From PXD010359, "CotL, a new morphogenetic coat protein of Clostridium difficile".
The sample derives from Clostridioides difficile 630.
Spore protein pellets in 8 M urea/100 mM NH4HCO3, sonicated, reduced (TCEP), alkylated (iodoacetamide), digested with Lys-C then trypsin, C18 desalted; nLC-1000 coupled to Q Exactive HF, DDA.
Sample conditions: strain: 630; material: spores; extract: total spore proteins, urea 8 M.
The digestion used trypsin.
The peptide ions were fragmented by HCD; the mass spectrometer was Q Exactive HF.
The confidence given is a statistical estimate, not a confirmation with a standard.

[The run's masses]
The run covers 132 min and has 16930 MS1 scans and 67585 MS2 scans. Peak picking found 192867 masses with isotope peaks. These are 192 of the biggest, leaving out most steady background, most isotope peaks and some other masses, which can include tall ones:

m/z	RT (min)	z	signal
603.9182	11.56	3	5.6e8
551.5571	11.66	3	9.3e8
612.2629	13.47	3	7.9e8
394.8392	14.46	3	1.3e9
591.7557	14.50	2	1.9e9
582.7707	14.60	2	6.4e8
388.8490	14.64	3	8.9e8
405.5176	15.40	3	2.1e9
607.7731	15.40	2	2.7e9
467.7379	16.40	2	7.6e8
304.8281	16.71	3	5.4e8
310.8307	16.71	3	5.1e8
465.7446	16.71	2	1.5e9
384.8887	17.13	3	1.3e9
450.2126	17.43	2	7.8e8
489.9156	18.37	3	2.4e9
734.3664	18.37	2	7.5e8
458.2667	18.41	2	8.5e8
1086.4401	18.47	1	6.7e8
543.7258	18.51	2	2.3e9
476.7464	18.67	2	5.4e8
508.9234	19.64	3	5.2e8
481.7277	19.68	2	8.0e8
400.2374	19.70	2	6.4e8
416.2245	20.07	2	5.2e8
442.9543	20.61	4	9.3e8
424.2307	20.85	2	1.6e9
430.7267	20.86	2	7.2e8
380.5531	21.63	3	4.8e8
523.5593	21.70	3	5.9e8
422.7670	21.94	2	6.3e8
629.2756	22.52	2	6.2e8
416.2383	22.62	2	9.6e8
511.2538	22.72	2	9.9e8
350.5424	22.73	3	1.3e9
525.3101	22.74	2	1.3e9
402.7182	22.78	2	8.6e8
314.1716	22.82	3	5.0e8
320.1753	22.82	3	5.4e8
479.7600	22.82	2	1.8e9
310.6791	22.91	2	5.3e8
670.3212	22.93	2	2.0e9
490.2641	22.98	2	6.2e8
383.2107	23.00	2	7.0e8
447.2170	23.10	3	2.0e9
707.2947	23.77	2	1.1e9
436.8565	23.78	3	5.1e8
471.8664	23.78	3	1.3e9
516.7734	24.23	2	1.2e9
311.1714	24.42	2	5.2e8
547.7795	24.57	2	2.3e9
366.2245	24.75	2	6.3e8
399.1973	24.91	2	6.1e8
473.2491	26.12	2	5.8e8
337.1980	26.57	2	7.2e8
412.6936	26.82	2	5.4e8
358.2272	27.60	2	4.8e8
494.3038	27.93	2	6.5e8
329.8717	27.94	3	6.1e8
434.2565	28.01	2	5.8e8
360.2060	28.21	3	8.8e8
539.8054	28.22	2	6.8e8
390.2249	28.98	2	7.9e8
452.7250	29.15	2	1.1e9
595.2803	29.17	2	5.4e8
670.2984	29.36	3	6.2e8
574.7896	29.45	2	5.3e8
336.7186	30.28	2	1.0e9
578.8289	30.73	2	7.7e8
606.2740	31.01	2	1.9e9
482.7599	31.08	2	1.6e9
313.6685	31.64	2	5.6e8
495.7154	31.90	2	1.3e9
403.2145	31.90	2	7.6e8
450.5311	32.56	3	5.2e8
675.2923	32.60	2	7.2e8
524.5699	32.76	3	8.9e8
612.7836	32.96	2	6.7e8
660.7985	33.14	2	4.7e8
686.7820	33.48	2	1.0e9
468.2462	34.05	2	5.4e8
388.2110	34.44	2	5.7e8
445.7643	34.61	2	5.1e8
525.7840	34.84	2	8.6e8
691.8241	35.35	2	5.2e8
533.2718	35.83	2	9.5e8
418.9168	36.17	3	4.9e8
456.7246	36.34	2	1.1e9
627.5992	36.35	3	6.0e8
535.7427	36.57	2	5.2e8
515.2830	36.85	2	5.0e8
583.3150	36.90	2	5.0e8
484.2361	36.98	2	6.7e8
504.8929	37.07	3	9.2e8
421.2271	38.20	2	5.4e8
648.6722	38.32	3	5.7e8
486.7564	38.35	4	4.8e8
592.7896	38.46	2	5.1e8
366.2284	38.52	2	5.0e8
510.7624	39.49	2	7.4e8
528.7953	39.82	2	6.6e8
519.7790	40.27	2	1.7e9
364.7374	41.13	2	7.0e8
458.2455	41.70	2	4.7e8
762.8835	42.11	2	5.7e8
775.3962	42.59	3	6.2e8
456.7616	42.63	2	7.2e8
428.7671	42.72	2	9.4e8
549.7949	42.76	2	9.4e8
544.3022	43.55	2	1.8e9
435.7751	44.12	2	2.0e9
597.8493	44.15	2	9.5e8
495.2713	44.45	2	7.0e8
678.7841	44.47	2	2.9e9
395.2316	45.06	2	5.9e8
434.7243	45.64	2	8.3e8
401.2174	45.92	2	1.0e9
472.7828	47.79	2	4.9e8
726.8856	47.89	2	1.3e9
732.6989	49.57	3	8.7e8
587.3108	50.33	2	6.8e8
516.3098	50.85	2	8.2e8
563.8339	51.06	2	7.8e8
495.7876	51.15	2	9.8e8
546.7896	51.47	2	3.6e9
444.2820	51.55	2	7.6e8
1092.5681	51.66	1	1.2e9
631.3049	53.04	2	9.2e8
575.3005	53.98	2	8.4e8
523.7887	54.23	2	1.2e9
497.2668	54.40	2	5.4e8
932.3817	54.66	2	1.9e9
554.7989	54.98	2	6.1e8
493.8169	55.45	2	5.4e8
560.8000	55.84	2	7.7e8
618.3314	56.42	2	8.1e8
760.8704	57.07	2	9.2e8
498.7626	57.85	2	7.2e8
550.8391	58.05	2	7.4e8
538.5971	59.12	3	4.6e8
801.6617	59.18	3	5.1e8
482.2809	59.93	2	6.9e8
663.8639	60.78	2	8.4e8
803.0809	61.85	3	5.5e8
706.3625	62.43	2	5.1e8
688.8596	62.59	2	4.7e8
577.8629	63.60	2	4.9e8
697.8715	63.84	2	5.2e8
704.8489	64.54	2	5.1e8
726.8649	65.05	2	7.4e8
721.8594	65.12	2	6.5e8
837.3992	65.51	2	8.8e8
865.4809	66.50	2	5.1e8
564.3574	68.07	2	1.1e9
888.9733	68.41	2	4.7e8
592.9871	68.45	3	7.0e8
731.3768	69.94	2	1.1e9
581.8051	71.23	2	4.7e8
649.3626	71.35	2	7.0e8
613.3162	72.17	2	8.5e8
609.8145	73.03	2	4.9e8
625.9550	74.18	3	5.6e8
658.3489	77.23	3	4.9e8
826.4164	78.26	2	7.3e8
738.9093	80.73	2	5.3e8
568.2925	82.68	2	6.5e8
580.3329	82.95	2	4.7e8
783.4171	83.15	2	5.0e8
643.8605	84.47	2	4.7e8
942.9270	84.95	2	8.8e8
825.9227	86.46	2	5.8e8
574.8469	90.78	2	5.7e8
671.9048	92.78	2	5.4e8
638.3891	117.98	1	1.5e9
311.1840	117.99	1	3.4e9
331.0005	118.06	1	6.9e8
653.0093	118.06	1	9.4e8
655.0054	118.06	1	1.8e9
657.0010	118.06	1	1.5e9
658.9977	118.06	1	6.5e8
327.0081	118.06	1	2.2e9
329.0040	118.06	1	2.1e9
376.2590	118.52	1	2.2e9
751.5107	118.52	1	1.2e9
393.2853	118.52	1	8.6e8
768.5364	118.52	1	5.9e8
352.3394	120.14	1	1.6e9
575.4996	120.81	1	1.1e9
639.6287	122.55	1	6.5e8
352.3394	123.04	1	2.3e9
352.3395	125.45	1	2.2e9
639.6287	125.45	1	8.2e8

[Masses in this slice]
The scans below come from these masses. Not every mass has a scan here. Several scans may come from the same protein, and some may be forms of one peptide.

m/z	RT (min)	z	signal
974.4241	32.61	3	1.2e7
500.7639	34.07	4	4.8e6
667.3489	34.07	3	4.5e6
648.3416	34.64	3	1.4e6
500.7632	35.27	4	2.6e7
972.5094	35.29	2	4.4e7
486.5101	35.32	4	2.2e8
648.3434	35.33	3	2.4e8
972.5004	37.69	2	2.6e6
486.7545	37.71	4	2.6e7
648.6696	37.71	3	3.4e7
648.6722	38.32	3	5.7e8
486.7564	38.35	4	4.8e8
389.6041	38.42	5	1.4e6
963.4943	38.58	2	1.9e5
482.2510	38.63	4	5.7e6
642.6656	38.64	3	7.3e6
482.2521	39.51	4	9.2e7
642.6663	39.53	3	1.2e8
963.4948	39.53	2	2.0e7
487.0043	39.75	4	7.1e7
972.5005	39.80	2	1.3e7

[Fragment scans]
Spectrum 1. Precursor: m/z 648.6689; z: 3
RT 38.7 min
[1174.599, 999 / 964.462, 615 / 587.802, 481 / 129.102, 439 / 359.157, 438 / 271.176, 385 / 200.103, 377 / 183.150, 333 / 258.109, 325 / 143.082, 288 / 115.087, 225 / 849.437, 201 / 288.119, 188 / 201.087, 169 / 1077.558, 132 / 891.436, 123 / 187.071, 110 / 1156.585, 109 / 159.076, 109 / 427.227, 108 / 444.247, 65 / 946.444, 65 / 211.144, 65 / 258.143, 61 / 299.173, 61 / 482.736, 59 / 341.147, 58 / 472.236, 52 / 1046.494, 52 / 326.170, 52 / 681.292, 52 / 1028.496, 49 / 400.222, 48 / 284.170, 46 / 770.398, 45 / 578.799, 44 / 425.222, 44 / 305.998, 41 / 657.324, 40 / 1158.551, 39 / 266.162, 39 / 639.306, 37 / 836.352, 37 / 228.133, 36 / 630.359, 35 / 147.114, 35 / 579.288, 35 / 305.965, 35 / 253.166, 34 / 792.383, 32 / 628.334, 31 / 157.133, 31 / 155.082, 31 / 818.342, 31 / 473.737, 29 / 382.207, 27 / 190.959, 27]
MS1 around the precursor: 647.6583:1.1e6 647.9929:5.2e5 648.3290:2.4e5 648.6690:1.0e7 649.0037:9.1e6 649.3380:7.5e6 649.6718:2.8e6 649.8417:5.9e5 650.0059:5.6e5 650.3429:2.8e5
Top candidate: AAGVTGEAIPIN(+0.98)GGTNHVHK [99%]
Peak identities: [(147.114, "y1"), (284.170, "y2"), (849.437, "y8"), (425.222, "y8^2"), (964.462, "y9"), (482.736, "y9^2"), (1077.558, "y10"), (1174.599, "y11"), (587.802, "y11^2"), (143.082, "b2"), (200.103, "b3"), (299.173, "b4"), (400.222, "b5"), (657.324, "b8"), (770.398, "b9"), (129.102, "y1-H2O"), (266.162, "y2-H2O"), (946.444, "y9-H2O"), (473.737, "y9-H2O^2"), (1156.585, "y11-H2O"), (578.799, "y11-H2O^2"), (579.288, "y11-NH3^2"), (382.207, "b5-H2O"), (639.306, "b8-H2O"), (115.087, "a2"), (271.176, "a4"), (159.076, "int TG"), (183.150, "int IP-CO"), (187.071, "int GE"), (201.087, "int EA"), (211.144, "int IP"), (228.133, "int AGV"), (258.109, "int GEA"), (288.119, "int TGE"), (326.170, "int PIN(+0.98)"), (359.157, "int TGEA")]

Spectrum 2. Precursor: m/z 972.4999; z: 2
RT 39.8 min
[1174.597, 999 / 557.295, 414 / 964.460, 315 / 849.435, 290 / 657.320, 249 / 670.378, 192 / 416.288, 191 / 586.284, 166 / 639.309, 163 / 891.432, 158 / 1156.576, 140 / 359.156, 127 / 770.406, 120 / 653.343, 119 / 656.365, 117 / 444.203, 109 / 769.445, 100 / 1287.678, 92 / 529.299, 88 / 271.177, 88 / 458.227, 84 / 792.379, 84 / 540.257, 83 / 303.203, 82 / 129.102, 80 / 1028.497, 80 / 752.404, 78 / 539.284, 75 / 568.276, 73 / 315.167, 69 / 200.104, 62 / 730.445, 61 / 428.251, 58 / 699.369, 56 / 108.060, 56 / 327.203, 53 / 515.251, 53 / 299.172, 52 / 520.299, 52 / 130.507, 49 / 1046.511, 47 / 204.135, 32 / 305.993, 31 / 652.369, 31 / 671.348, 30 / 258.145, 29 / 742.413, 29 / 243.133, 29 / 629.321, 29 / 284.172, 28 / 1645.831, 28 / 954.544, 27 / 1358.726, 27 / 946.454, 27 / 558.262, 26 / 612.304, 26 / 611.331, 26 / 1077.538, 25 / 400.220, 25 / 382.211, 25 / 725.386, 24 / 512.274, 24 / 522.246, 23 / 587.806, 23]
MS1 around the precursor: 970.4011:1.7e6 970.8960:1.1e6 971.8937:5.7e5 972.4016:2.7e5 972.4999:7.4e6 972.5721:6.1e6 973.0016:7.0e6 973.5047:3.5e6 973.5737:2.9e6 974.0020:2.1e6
Same neutral mass as scan 1, in a different charge state. Recurring here: that scan's b8, b9, y2, y8, y9, y10, y11 and y11^2.
Top candidate: AAGVTGEAIPIN(+0.98)GGTNHVHK [99%]
Peak identities: [(284.172, "y2"), (520.299, "y4"), (849.435, "y8"), (964.460, "y9"), (1077.538, "y10"), (1174.597, "y11"), (587.806, "y11^2"), (1287.678, "y12"), (1358.726, "y13"), (1645.831, "y16"), (200.104, "b3"), (299.172, "b4"), (400.220, "b5"), (586.284, "b7"), (657.320, "b8"), (770.406, "b9"), (129.102, "y1-H2O"), (946.454, "y9-H2O"), (671.348, "y13-NH3^2"), (382.211, "b5-H2O"), (568.276, "b7-H2O"), (639.309, "b8-H2O"), (271.177, "a4"), (742.413, "a9"), (258.145, "int GVT"), (315.167, "int GVTG"), (359.156, "int TGEA")]

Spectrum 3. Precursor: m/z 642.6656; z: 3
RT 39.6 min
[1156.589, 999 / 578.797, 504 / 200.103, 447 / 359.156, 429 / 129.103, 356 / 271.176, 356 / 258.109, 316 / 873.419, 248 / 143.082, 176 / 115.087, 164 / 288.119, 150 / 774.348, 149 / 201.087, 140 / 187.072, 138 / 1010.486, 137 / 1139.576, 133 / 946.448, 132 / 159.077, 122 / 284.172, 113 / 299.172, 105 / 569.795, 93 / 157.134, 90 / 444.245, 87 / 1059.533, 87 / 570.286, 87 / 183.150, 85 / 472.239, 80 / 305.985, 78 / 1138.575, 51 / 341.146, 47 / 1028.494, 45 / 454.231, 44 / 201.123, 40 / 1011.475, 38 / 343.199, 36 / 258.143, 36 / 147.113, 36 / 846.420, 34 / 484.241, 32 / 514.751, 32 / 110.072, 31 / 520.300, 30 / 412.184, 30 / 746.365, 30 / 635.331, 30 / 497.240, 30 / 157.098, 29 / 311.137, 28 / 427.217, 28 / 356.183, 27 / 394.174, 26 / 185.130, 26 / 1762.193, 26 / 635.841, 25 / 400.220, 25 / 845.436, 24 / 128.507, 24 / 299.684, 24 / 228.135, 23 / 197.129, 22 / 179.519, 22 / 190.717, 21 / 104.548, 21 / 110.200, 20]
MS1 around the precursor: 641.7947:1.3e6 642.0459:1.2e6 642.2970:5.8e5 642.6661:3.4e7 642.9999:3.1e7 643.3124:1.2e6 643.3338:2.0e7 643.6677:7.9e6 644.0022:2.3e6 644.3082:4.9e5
Top candidate: AAGVTGEAIPINGGTN(-17.03)HVHK [35%]; AAGVTGEAIPIN(-17.03)GGTNHVHK [35%]; something else [30%]
Peak identities (first sequence): [(147.113, "y1"), (284.172, "y2"), (520.300, "y4"), (946.448, "y9"), (1059.533, "y10"), (1156.589, "y11"), (578.797, "y11^2"), (143.082, "b2"), (200.103, "b3"), (299.172, "b4"), (400.220, "b5"), (129.103, "y1-H2O"), (1138.575, "y11-H2O"), (569.795, "y11-H2O^2"), (570.286, "y11-NH3^2"), (115.087, "a2"), (271.176, "a4"), (157.098, "int GV"), (157.134, "int AI-CO"), (159.077, "int TG"), (185.130, "int AI"), (187.072, "int GE"), (201.087, "int EA"), (201.123, "int VT"), (228.135, "int IN"), (258.109, "int GEA"), (258.143, "int GVT"), (288.119, "int TGE"), (359.156, "int TGEA"), (110.072, "imm(H)")]

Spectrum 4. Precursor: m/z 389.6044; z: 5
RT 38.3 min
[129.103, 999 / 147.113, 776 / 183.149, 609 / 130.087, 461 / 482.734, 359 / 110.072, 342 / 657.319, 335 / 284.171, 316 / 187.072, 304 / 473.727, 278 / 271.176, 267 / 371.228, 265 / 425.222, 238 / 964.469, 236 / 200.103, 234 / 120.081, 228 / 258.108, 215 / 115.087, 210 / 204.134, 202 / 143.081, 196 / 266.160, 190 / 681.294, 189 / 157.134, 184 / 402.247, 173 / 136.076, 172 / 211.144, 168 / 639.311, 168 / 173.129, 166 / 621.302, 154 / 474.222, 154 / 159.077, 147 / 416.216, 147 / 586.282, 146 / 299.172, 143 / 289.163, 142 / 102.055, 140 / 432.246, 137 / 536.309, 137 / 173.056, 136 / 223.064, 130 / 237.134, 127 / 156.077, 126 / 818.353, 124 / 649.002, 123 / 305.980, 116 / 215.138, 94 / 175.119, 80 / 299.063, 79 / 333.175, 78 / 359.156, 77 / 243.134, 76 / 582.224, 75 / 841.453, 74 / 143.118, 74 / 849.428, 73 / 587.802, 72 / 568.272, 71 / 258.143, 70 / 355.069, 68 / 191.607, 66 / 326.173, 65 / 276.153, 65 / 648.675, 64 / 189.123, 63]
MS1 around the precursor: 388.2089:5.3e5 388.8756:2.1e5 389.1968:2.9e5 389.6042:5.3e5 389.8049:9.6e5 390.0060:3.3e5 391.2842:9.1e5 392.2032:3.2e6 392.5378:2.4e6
Same neutral mass as scan 2, at another charge. Shared peaks include that scan's b3, b4, b7, b8, y2, y8, y9 and y11^2.
Top candidate: AAGVTGEAIPIN(+0.98)GGTNHVHK [99%]
Peak identities: [(147.113, "y1"), (284.171, "y2"), (849.428, "y8"), (425.222, "y8^2"), (964.469, "y9"), (482.734, "y9^2"), (587.802, "y11^2"), (143.081, "b2"), (200.103, "b3"), (299.172, "b4"), (586.282, "b7"), (657.319, "b8"), (129.103, "y1-H2O"), (130.087, "y1-NH3"), (266.160, "y2-H2O"), (416.216, "y8-H2O^2"), (473.727, "y9-H2O^2"), (474.222, "y9-NH3^2"), (568.272, "b7-H2O"), (639.311, "b8-H2O"), (115.087, "a2"), (271.176, "a4"), (159.077, "int TG"), (173.056, "int N(+0.98)G"), (183.149, "int IP-CO"), (187.072, "int GE"), (211.144, "int IP"), (237.134, "int HV"), (258.108, "int GEA"), (258.143, "int GVT"), (326.173, "int PIN(+0.98)"), (359.156, "int TGEA"), (102.055, "imm(E)"), (110.072, "imm(H)")]

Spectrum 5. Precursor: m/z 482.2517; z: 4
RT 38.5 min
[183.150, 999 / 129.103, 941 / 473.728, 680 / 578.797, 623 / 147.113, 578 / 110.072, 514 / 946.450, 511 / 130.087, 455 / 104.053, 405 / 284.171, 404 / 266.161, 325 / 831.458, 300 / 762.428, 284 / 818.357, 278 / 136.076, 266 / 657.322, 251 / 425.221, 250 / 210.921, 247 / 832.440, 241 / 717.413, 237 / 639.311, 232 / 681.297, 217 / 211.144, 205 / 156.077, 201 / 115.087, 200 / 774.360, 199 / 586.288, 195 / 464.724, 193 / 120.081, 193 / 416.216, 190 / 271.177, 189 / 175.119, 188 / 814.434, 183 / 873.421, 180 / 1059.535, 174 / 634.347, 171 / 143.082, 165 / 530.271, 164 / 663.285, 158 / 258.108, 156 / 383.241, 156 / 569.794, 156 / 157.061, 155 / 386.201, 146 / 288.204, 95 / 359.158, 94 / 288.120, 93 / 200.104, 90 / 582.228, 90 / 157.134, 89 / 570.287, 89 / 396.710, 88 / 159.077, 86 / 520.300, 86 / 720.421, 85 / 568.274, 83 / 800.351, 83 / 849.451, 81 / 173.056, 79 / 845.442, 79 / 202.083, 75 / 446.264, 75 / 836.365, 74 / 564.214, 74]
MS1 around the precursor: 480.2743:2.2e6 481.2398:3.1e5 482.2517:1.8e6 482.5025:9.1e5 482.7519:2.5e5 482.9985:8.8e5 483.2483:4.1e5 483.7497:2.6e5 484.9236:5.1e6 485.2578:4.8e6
Relative to scan 1, the neutral mass is about 18.01 Da lighter. Recurring here: that scan's b2, b3, b8, y1, y2 and y8^2. Moved by the same mass, divided by the ion's charge: scan 1's y9 to 946.450, y9^2 to 473.728, y10 to 1059.535, y11^2 to 578.797.
Top candidate: AAGVTGEAIPIN(-17.03)GGTNHVHK [75%]; something else [25%]
Peak identities: [(147.113, "y1"), (284.171, "y2"), (383.241, "y3"), (520.300, "y4"), (634.347, "y5"), (396.710, "y7^2"), (425.221, "y8^2"), (946.450, "y9"), (473.728, "y9^2"), (1059.535, "y10"), (530.271, "y10^2"), (578.797, "y11^2"), (386.201, "y11^3"), (143.082, "b2"), (200.104, "b3"), (586.288, "b7"), (657.322, "b8"), (129.103, "y1-H2O"), (130.087, "y1-NH3"), (266.161, "y2-H2O"), (416.216, "y8-H2O^2"), (464.724, "y9-H2O^2"), (569.794, "y11-H2O^2"), (570.287, "y11-NH3^2"), (568.274, "b7-H2O"), (639.311, "b8-H2O"), (849.451, "b10-H2O"), (115.087, "a2"), (159.077, "int TG"), (183.150, "int IP-CO"), (211.144, "int IP"), (258.108, "int GEA"), (288.120, "int TGE"), (359.158, "int TGEA"), (110.072, "imm(H)")]

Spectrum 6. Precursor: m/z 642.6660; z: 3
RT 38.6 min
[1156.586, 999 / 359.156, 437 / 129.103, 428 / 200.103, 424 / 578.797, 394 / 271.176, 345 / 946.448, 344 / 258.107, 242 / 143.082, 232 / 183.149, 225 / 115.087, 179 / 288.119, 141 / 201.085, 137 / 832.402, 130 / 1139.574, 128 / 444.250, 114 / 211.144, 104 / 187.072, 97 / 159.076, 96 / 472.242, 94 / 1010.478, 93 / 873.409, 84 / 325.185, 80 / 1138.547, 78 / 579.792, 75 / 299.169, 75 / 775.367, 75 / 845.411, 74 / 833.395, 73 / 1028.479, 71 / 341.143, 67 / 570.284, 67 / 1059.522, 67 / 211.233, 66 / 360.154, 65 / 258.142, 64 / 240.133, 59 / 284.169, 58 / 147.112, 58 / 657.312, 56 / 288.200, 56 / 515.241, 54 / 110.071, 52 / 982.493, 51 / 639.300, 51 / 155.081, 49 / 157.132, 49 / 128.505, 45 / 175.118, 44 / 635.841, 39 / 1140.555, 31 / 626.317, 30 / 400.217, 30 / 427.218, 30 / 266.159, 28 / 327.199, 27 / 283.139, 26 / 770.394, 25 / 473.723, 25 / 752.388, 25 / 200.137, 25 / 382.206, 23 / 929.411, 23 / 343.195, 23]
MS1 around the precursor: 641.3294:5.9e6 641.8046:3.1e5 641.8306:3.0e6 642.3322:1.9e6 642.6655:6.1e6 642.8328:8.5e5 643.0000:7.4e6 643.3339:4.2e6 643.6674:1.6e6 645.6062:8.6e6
Relative to scan 1, this peptide measures about 18.01 Da lighter. Shared peaks include that scan's b2, b3, b4, b5, b8, b9, y1 and y2. Moved by the same mass, divided by the ion's charge: scan 1's y9 to 946.448, y9^2 to 473.723, y11 to 1156.586, y11^2 to 578.797.
Top candidate: AAGVTGEAIPINGGTN(-17.03)HVHK [70%]; something else [30%]
Peak identities: [(147.112, "y1"), (284.169, "y2"), (775.367, "y7"), (832.402, "y8"), (946.448, "y9"), (473.723, "y9^2"), (1059.522, "y10"), (1156.586, "y11"), (578.797, "y11^2"), (143.082, "b2"), (200.103, "b3"), (299.169, "b4"), (400.217, "b5"), (657.312, "b8"), (770.394, "b9"), (129.103, "y1-H2O"), (266.159, "y2-H2O"), (929.411, "y9-NH3"), (1138.547, "y11-H2O"), (1139.574, "y11-NH3"), (570.284, "y11-NH3^2"), (382.206, "b5-H2O"), (639.300, "b8-H2O"), (752.388, "b9-H2O"), (115.087, "a2"), (271.176, "a4"), (159.076, "int TG"), (183.149, "int IP-CO"), (187.072, "int GE"), (201.085, "int EA"), (211.144, "int IP"), (240.133, "int GVT-H2O"), (258.107, "int GEA"), (258.142, "int GVT"), (288.119, "int TGE"), (325.185, "int PIN"), (359.156, "int TGEA"), (110.071, "imm(H)")]

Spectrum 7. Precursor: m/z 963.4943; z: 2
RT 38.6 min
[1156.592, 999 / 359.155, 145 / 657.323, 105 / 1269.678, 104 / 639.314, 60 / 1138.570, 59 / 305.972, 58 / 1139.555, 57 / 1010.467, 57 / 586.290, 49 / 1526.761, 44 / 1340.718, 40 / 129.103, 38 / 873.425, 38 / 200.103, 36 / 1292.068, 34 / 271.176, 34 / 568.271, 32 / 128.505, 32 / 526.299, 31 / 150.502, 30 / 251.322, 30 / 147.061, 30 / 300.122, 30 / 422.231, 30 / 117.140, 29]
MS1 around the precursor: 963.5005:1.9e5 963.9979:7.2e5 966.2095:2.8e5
Top candidate: AAGVTGEAIPIN(-17.03)GGTNHVHK [20%]; AAGVTGEAIPINGGTN(-17.03)HVHK [20%]; something else [60%]
Peak identities (first sequence): [(1156.592, "y11"), (1269.678, "y12"), (1340.718, "y13"), (1526.761, "y15"), (200.103, "b3"), (586.290, "b7"), (657.323, "b8"), (129.103, "y1-H2O"), (1138.570, "y11-H2O"), (1139.555, "y11-NH3"), (568.271, "b7-H2O"), (639.314, "b8-H2O"), (359.155, "int TGEA")]

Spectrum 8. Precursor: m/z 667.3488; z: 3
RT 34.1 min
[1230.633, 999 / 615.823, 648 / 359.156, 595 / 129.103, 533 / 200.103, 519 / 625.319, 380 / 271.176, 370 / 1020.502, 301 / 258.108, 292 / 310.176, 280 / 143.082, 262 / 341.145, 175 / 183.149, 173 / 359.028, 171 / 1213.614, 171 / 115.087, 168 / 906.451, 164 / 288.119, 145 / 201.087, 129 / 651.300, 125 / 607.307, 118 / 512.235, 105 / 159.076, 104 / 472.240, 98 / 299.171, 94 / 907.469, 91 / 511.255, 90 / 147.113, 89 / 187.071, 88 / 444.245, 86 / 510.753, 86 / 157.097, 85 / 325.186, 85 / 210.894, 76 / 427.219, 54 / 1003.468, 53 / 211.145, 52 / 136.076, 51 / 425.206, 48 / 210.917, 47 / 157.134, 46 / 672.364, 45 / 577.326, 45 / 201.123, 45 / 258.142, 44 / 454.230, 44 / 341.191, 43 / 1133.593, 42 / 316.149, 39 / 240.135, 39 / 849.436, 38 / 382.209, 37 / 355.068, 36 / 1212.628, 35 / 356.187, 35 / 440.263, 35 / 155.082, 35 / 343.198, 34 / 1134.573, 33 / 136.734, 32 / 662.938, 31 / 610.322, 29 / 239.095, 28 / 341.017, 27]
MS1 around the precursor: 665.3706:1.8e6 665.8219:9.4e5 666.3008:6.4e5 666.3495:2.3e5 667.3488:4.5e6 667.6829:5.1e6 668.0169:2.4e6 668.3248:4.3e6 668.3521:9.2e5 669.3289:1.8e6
Compared with scan 4, this peptide measures about 56.04 Da heavier. The peaks in common include scan 4's b2, b3, b4 and y1. Shifted by that mass, divided by the ion's charge: scan 4's y9 to 1020.502, y9^2 to 510.753, y11^2 to 615.823.
Top candidate: AAGVTGEAIPINGGTNHVH(+57.02)K [90%]
Peak identities: [(147.113, "y1"), (341.191, "y2"), (440.263, "y3"), (577.326, "y4"), (849.436, "y7"), (906.451, "y8"), (1020.502, "y9"), (510.753, "y9^2"), (1133.593, "y10"), (1230.633, "y11"), (615.823, "y11^2"), (672.364, "y12^2"), (143.082, "b2"), (200.103, "b3"), (299.171, "b4"), (129.103, "y1-H2O"), (1003.468, "y9-NH3"), (1212.628, "y11-H2O"), (1213.614, "y11-NH3"), (607.307, "y11-NH3^2"), (382.209, "b5-H2O"), (1134.573, "b13-NH3"), (115.087, "a2"), (271.176, "a4"), (157.097, "int GV"), (159.076, "int TG"), (183.149, "int IP-CO"), (187.071, "int GE"), (201.087, "int EA"), (201.123, "int VT"), (211.145, "int IP"), (258.108, "int GEA"), (288.119, "int TGE"), (325.186, "int PIN"), (359.156, "int TGEA"), (511.255, "y9^2+i")]

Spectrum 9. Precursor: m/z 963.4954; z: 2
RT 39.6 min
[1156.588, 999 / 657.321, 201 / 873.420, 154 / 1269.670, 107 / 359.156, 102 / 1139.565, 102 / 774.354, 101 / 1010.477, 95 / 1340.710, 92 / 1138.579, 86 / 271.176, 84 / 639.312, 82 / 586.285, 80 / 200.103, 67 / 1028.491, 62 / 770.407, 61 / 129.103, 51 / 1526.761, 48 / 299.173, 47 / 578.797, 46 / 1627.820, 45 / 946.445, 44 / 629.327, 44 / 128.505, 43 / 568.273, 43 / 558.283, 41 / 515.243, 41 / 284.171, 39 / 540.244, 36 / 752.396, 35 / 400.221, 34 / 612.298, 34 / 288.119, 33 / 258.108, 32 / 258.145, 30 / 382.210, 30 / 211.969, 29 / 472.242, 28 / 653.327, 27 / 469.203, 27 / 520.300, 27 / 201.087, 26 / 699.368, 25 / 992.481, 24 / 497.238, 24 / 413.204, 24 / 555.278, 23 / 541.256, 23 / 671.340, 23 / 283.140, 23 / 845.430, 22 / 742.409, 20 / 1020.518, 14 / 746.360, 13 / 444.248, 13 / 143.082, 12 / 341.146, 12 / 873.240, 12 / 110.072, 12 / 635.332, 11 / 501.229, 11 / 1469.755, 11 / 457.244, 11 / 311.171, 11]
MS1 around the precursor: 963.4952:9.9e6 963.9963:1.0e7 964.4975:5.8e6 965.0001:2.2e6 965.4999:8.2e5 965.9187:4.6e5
Top candidate: AAGVTGEAIPIN(-17.03)GGTNHVHK [35%]; AAGVTGEAIPINGGTN(-17.03)HVHK [35%]; something else [30%]
Peak identities (first sequence): [(284.171, "y2"), (520.300, "y4"), (946.445, "y9"), (1156.588, "y11"), (578.797, "y11^2"), (1269.670, "y12"), (635.332, "y12^2"), (1340.710, "y13"), (1469.755, "y14"), (1526.761, "y15"), (1627.820, "y16"), (143.082, "b2"), (200.103, "b3"), (299.173, "b4"), (400.221, "b5"), (457.244, "b6"), (586.285, "b7"), (657.321, "b8"), (770.407, "b9"), (129.103, "y1-H2O"), (1138.579, "y11-H2O"), (1139.565, "y11-NH3"), (382.210, "b5-H2O"), (568.273, "b7-H2O"), (639.312, "b8-H2O"), (752.396, "b9-H2O"), (271.176, "a4"), (629.327, "a8"), (742.409, "a9"), (201.087, "int EA"), (258.108, "int GEA"), (258.145, "int GVT"), (288.119, "int TGE"), (359.156, "int TGEA"), (110.072, "imm(H)")]

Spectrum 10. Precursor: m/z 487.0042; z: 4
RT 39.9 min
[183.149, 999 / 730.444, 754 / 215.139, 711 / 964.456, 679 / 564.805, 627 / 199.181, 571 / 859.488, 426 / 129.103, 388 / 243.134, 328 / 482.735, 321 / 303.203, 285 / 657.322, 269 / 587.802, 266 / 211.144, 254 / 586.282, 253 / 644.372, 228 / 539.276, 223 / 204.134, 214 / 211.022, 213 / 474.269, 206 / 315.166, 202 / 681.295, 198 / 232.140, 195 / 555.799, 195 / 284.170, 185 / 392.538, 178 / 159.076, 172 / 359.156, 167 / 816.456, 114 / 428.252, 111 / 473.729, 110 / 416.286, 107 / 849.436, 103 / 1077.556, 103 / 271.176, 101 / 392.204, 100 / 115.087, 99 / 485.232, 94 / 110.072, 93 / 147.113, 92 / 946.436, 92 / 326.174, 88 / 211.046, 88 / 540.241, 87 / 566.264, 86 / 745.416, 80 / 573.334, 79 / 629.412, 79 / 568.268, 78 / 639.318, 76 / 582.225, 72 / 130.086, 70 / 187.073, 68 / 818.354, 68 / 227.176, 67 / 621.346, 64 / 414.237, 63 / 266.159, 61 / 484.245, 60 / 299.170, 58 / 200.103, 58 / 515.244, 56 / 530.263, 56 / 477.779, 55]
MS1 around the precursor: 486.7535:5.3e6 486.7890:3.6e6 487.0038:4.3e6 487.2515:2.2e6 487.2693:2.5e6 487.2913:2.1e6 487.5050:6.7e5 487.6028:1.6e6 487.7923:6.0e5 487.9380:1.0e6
Top candidate: AAGVTGEAIPIN(+0.98)GGTNHVHK picked at isotope +1 [85%]; something else [15%]
Peak identities: [(147.113, "y1"), (284.170, "y2"), (849.436, "y8"), (964.456, "y9"), (482.735, "y9^2"), (1077.556, "y10"), (539.276, "y10^2"), (587.802, "y11^2"), (392.204, "y11^3"), (200.103, "b3"), (299.170, "b4"), (586.282, "b7"), (657.322, "b8"), (129.103, "y1-H2O"), (130.086, "y1-NH3"), (266.159, "y2-H2O"), (473.729, "y9-H2O^2"), (530.263, "y10-H2O^2"), (568.268, "b7-H2O"), (639.318, "b8-H2O"), (115.087, "a2"), (271.176, "a4"), (315.166, "int GVTG"), (326.174, "int PIN(+0.98)"), (359.156, "int TGEA"), (110.072, "imm(H)"), (392.538, "y11^3+i")]

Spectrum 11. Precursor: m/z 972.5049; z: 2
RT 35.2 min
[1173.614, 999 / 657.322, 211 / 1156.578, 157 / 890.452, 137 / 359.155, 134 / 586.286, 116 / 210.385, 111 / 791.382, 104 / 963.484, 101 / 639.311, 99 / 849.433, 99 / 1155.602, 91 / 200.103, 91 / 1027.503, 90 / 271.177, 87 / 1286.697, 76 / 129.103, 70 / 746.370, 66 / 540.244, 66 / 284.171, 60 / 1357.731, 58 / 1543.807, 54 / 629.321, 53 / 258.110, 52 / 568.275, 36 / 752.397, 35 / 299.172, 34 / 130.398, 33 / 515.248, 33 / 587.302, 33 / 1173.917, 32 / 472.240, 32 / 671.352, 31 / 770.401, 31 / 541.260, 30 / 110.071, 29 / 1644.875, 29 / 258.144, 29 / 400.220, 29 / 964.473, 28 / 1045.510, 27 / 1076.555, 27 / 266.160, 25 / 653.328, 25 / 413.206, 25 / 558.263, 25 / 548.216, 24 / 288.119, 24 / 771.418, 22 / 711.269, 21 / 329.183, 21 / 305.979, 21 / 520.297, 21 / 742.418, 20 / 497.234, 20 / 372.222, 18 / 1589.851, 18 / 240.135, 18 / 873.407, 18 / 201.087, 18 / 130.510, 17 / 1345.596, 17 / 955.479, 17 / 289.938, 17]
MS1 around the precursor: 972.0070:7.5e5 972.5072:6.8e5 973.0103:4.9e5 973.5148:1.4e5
Top candidate: AAGVTGEAIPINGGTNHVHK picked at isotope +1 [99%]
Peak identities: [(284.171, "y2"), (520.297, "y4"), (849.433, "y8"), (963.484, "y9"), (1076.555, "y10"), (1173.614, "y11"), (587.302, "y11^2"), (1286.697, "y12"), (1357.731, "y13"), (1543.807, "y15"), (1644.875, "y16"), (200.103, "b3"), (299.172, "b4"), (400.220, "b5"), (586.286, "b7"), (657.322, "b8"), (770.401, "b9"), (129.103, "y1-H2O"), (266.160, "y2-H2O"), (1155.602, "y11-H2O"), (1156.578, "y11-NH3"), (568.275, "b7-H2O"), (639.311, "b8-H2O"), (752.397, "b9-H2O"), (890.452, "b19-NH3^2"), (271.177, "a4"), (372.222, "a5"), (201.087, "int EA"), (240.135, "int GVT-H2O"), (258.110, "int GEA"), (258.144, "int GVT"), (288.119, "int TGE"), (329.183, "int AGVT"), (359.155, "int TGEA"), (110.071, "imm(H)")]

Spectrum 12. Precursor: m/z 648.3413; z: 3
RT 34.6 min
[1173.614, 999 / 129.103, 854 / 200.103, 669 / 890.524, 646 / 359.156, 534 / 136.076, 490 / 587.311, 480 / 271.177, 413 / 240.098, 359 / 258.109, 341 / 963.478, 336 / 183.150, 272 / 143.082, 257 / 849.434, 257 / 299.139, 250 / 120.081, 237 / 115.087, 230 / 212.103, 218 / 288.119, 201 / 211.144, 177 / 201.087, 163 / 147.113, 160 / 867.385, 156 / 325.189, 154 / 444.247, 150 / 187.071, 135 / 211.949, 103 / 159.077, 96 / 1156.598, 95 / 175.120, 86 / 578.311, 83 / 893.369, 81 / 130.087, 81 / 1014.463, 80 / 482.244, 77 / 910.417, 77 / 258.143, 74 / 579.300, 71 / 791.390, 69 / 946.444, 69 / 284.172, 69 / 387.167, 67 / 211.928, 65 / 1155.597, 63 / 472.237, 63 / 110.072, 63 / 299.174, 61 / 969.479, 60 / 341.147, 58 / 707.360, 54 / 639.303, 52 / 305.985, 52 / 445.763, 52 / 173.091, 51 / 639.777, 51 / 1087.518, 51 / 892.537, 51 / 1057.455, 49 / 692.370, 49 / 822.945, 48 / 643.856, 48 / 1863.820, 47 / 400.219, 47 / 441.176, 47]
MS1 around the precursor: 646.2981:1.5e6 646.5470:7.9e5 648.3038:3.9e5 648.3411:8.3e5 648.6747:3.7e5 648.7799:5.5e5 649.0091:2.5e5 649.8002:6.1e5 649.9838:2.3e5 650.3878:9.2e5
Compared with scan 8, this peptide measures about 57.02 Da lighter. The peaks in common include that scan's b2, b3, b4 and y1. Shifted by that mass, divided by the ion's charge: that scan's y2 to 284.172, y8 to 849.434, y9 to 963.478, y9^2 to 482.244, y11 to 1173.614.
Top candidate: AAGVTGEAIPINGGTNHVHK [99%]
Peak identities: [(147.113, "y1"), (284.172, "y2"), (849.434, "y8"), (963.478, "y9"), (482.244, "y9^2"), (1173.614, "y11"), (587.311, "y11^2"), (643.856, "y12^2"), (143.082, "b2"), (200.103, "b3"), (299.174, "b4"), (400.219, "b5"), (129.103, "y1-H2O"), (130.087, "y1-NH3"), (946.444, "y9-NH3"), (1155.597, "y11-H2O"), (1156.598, "y11-NH3"), (578.311, "y11-H2O^2"), (115.087, "a2"), (271.177, "a4"), (240.098, "int GEA-H2O"), (258.109, "int GEA"), (258.143, "int GVT"), (288.119, "int TGE"), (325.189, "int PIN"), (359.156, "int TGEA"), (110.072, "imm(H)")]

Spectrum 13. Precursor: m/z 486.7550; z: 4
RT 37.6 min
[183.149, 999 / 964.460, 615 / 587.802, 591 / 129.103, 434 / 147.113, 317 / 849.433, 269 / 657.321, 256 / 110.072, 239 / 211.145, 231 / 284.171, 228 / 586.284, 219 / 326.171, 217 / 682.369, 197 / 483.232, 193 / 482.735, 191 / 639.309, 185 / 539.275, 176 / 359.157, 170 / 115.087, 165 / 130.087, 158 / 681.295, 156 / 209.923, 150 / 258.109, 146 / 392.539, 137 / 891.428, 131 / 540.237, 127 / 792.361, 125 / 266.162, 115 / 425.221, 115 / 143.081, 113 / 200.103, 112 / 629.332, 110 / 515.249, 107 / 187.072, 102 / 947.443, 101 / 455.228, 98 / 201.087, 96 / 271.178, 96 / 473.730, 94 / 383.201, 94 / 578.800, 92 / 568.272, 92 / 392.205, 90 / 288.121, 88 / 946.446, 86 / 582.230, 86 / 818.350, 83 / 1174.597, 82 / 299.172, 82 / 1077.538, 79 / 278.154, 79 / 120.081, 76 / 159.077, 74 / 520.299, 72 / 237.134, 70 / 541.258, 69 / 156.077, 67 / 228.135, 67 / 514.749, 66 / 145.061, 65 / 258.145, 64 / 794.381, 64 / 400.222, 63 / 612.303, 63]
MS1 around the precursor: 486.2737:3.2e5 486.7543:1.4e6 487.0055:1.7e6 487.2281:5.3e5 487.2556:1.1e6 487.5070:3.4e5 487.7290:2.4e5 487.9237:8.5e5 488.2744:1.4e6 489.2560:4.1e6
Same neutral mass as scan 4, at another charge. Shared peaks include scan 4's b8, y1, y2, y8, y8^2, y9, y9^2 and y11^2.
Top candidate: AAGVTGEAIPIN(+0.98)GGTNHVHK [99%]
Peak identities: [(147.113, "y1"), (284.171, "y2"), (520.299, "y4"), (849.433, "y8"), (425.221, "y8^2"), (964.460, "y9"), (482.735, "y9^2"), (1077.538, "y10"), (539.275, "y10^2"), (1174.597, "y11"), (587.802, "y11^2"), (392.205, "y11^3"), (143.081, "b2"), (200.103, "b3"), (299.172, "b4"), (400.222, "b5"), (586.284, "b7"), (657.321, "b8"), (129.103, "y1-H2O"), (130.087, "y1-NH3"), (266.162, "y2-H2O"), (946.446, "y9-H2O"), (947.443, "y9-NH3"), (473.730, "y9-H2O^2"), (578.800, "y11-H2O^2"), (568.272, "b7-H2O"), (639.309, "b8-H2O"), (115.087, "a2"), (271.178, "a4"), (159.077, "int TG"), (183.149, "int IP-CO"), (187.072, "int GE"), (201.087, "int EA"), (211.145, "int IP"), (228.135, "int AGV"), (237.134, "int HV"), (258.109, "int GEA"), (258.145, "int GVT"), (288.121, "int TGE"), (326.171, "int PIN(+0.98)"), (359.157, "int TGEA"), (110.072, "imm(H)"), (483.232, "y9^2+i")]

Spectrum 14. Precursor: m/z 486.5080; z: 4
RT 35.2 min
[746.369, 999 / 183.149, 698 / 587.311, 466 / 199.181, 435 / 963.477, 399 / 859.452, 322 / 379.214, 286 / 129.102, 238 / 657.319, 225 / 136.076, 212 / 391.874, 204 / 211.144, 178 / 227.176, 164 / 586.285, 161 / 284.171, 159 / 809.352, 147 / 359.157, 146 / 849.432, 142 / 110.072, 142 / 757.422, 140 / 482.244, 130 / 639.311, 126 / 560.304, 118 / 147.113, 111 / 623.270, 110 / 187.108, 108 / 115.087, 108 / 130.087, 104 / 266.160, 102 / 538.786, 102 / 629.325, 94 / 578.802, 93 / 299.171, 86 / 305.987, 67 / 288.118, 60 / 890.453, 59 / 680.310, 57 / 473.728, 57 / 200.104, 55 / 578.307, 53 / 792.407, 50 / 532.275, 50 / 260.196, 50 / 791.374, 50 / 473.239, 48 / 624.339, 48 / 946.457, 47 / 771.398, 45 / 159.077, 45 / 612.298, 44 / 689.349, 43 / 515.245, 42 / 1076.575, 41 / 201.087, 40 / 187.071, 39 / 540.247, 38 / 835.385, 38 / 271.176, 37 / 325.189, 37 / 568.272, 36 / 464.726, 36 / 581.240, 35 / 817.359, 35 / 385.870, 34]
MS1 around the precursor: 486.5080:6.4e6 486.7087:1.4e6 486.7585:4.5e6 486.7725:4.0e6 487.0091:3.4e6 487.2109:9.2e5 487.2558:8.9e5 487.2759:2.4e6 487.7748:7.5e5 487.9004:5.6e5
The same neutral mass as scan 12, at another charge. The peaks in common include scan 12's b3, b4, y1, y2, y8, y9, y9^2 and y11^2.
Top candidate: AAGVTGEAIPINGGTNHVHK [99%]
Peak identities: [(147.113, "y1"), (284.171, "y2"), (792.407, "y7"), (849.432, "y8"), (963.477, "y9"), (482.244, "y9^2"), (1076.575, "y10"), (538.786, "y10^2"), (587.311, "y11^2"), (391.874, "y11^3"), (200.104, "b3"), (299.171, "b4"), (586.285, "b7"), (657.319, "b8"), (129.102, "y1-H2O"), (130.087, "y1-NH3"), (266.160, "y2-H2O"), (946.457, "y9-NH3"), (473.239, "y9-H2O^2"), (473.728, "y9-NH3^2"), (578.307, "y11-H2O^2"), (578.802, "y11-NH3^2"), (568.272, "b7-H2O"), (639.311, "b8-H2O"), (890.453, "b19-NH3^2"), (115.087, "a2"), (271.176, "a4"), (629.325, "a8"), (288.118, "int TGE"), (325.189, "int PIN"), (359.157, "int TGEA"), (110.072, "imm(H)")]

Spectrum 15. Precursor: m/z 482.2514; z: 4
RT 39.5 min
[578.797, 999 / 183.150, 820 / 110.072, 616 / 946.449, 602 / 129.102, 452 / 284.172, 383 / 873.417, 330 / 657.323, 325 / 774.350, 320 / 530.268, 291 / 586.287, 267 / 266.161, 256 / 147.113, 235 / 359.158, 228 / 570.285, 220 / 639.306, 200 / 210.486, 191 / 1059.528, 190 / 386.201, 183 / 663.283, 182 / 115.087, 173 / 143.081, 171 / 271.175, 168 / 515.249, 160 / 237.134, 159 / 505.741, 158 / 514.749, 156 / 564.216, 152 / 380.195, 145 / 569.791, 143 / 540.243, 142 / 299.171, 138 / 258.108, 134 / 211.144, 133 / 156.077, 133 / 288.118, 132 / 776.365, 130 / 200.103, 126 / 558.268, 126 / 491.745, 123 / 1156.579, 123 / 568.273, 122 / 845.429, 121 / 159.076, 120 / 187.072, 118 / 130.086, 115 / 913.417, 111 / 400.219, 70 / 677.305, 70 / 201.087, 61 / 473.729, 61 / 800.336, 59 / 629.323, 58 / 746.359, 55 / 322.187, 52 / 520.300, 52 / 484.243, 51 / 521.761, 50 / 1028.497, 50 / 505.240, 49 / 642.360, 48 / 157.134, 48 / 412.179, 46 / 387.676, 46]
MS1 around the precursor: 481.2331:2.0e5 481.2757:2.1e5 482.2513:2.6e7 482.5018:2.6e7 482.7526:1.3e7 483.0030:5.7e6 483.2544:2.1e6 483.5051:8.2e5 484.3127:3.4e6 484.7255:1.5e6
Top candidate: AAGVTGEAIPIN(-17.03)GGTNHVHK [35%]; AAGVTGEAIPINGGTN(-17.03)HVHK [35%]; something else [30%]
Peak identities (first sequence): [(147.113, "y1"), (284.172, "y2"), (520.300, "y4"), (946.449, "y9"), (473.729, "y9^2"), (1059.528, "y10"), (530.268, "y10^2"), (1156.579, "y11"), (578.797, "y11^2"), (386.201, "y11^3"), (143.081, "b2"), (200.103, "b3"), (299.171, "b4"), (400.219, "b5"), (586.287, "b7"), (657.323, "b8"), (129.102, "y1-H2O"), (130.086, "y1-NH3"), (266.161, "y2-H2O"), (521.761, "y10-NH3^2"), (569.791, "y11-H2O^2"), (570.285, "y11-NH3^2"), (568.273, "b7-H2O"), (639.306, "b8-H2O"), (115.087, "a2"), (271.175, "a4"), (629.323, "a8"), (159.076, "int TG"), (183.150, "int IP-CO"), (187.072, "int GE"), (201.087, "int EA"), (211.144, "int IP"), (237.134, "int HV"), (258.108, "int GEA"), (288.118, "int TGE"), (359.158, "int TGEA"), (110.072, "imm(H)")]

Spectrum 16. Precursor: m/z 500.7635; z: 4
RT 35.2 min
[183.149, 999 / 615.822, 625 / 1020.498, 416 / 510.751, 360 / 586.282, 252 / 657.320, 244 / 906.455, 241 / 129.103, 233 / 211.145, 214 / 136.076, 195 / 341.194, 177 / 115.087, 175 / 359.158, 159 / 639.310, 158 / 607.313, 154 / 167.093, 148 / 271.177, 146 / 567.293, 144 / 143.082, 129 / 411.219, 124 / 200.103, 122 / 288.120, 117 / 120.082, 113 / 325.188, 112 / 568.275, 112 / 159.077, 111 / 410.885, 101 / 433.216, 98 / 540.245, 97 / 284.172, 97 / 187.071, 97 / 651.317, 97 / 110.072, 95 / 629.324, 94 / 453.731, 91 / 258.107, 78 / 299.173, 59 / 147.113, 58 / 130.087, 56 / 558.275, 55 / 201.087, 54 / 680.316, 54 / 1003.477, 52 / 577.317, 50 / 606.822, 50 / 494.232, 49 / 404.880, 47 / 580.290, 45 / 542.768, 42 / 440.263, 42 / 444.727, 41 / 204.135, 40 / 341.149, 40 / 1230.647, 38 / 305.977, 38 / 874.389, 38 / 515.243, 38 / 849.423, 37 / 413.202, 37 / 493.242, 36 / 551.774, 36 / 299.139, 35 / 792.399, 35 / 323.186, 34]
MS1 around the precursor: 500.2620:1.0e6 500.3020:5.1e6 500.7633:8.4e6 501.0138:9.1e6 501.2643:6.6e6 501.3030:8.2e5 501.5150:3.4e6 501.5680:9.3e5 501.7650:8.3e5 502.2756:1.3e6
Same neutral mass as scan 8, at another charge. Recurring here: that scan's y3, y4, y7, y8, y9, y9^2, y11 and y11^2.
Top candidate: AAGVTGEAIPINGGTNHVH(+57.02)K [75%]; something else [25%]
Peak identities: [(147.113, "y1"), (341.194, "y2"), (440.263, "y3"), (577.317, "y4"), (849.423, "y7"), (906.455, "y8"), (453.731, "y8^2"), (1020.498, "y9"), (510.751, "y9^2"), (567.293, "y10^2"), (1230.647, "y11"), (615.822, "y11^2"), (410.885, "y11^3"), (143.082, "b2"), (200.103, "b3"), (299.173, "b4"), (586.282, "b7"), (657.320, "b8"), (129.103, "y1-H2O"), (130.087, "y1-NH3"), (323.186, "y2-H2O"), (444.727, "y8-H2O^2"), (1003.477, "y9-NH3"), (606.822, "y11-H2O^2"), (607.313, "y11-NH3^2"), (568.275, "b7-H2O"), (639.310, "b8-H2O"), (115.087, "a2"), (271.177, "a4"), (629.324, "a8"), (159.077, "int TG"), (183.149, "int IP-CO"), (187.071, "int GE"), (201.087, "int EA"), (211.145, "int IP"), (258.107, "int GEA"), (288.120, "int TGE"), (325.188, "int PIN"), (359.158, "int TGEA"), (110.072, "imm(H)"), (411.219, "y11^3+i")]

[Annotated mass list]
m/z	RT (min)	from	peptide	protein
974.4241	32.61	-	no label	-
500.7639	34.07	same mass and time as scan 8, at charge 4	AAGVTGEAIPINGGTNHVH(+57.02)K	YmaF family (A0A031WGR9)
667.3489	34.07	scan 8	AAGVTGEAIPINGGTNHVH(+57.02)K	YmaF family (A0A031WGR9)
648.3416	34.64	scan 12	AAGVTGEAIPINGGTNHVHK	YmaF family (A0A031WGR9)
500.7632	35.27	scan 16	AAGVTGEAIPINGGTNHVH(+57.02)K (uncertain)	YmaF family (A0A031WGR9), if the peptide is right
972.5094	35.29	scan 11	AAGVTGEAIPINGGTNHVHK picked at isotope +1	YmaF family (A0A031WGR9)
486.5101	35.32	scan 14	AAGVTGEAIPINGGTNHVHK	YmaF family (A0A031WGR9)
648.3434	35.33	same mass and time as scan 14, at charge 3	AAGVTGEAIPINGGTNHVHK	YmaF family (A0A031WGR9)
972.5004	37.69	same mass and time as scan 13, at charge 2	AAGVTGEAIPIN(+0.98)GGTNHVHK	YmaF family (A0A031WGR9)
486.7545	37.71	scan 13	AAGVTGEAIPIN(+0.98)GGTNHVHK	YmaF family (A0A031WGR9)
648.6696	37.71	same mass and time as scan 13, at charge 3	AAGVTGEAIPIN(+0.98)GGTNHVHK	YmaF family (A0A031WGR9)
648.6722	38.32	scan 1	AAGVTGEAIPIN(+0.98)GGTNHVHK	YmaF family (A0A031WGR9)
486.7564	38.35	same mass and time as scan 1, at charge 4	AAGVTGEAIPIN(+0.98)GGTNHVHK	YmaF family (A0A031WGR9)
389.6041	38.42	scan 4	AAGVTGEAIPIN(+0.98)GGTNHVHK	YmaF family (A0A031WGR9)
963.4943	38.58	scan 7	AAGVTGEAIPIN(-17.03)GGTNHVHK (only a guess)	YmaF family (A0A031WGR9), if the peptide is right
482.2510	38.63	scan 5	AAGVTGEAIPIN(-17.03)GGTNHVHK (uncertain)	YmaF family (A0A031WGR9), if the peptide is right
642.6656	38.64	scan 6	AAGVTGEAIPINGGTN(-17.03)HVHK (uncertain)	YmaF family (A0A031WGR9), if the peptide is right
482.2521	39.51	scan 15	AAGVTGEAIPIN(-17.03)GGTNHVHK (only a guess)	YmaF family (A0A031WGR9), if the peptide is right
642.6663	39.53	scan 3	AAGVTGEAIPINGGTN(-17.03)HVHK (only a guess)	YmaF family (A0A031WGR9), if the peptide is right
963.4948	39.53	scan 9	AAGVTGEAIPIN(-17.03)GGTNHVHK (only a guess)	YmaF family (A0A031WGR9), if the peptide is right
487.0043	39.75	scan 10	AAGVTGEAIPIN(+0.98)GGTNHVHK picked at isotope +1	YmaF family (A0A031WGR9)
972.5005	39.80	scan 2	AAGVTGEAIPIN(+0.98)GGTNHVHK	YmaF family (A0A031WGR9)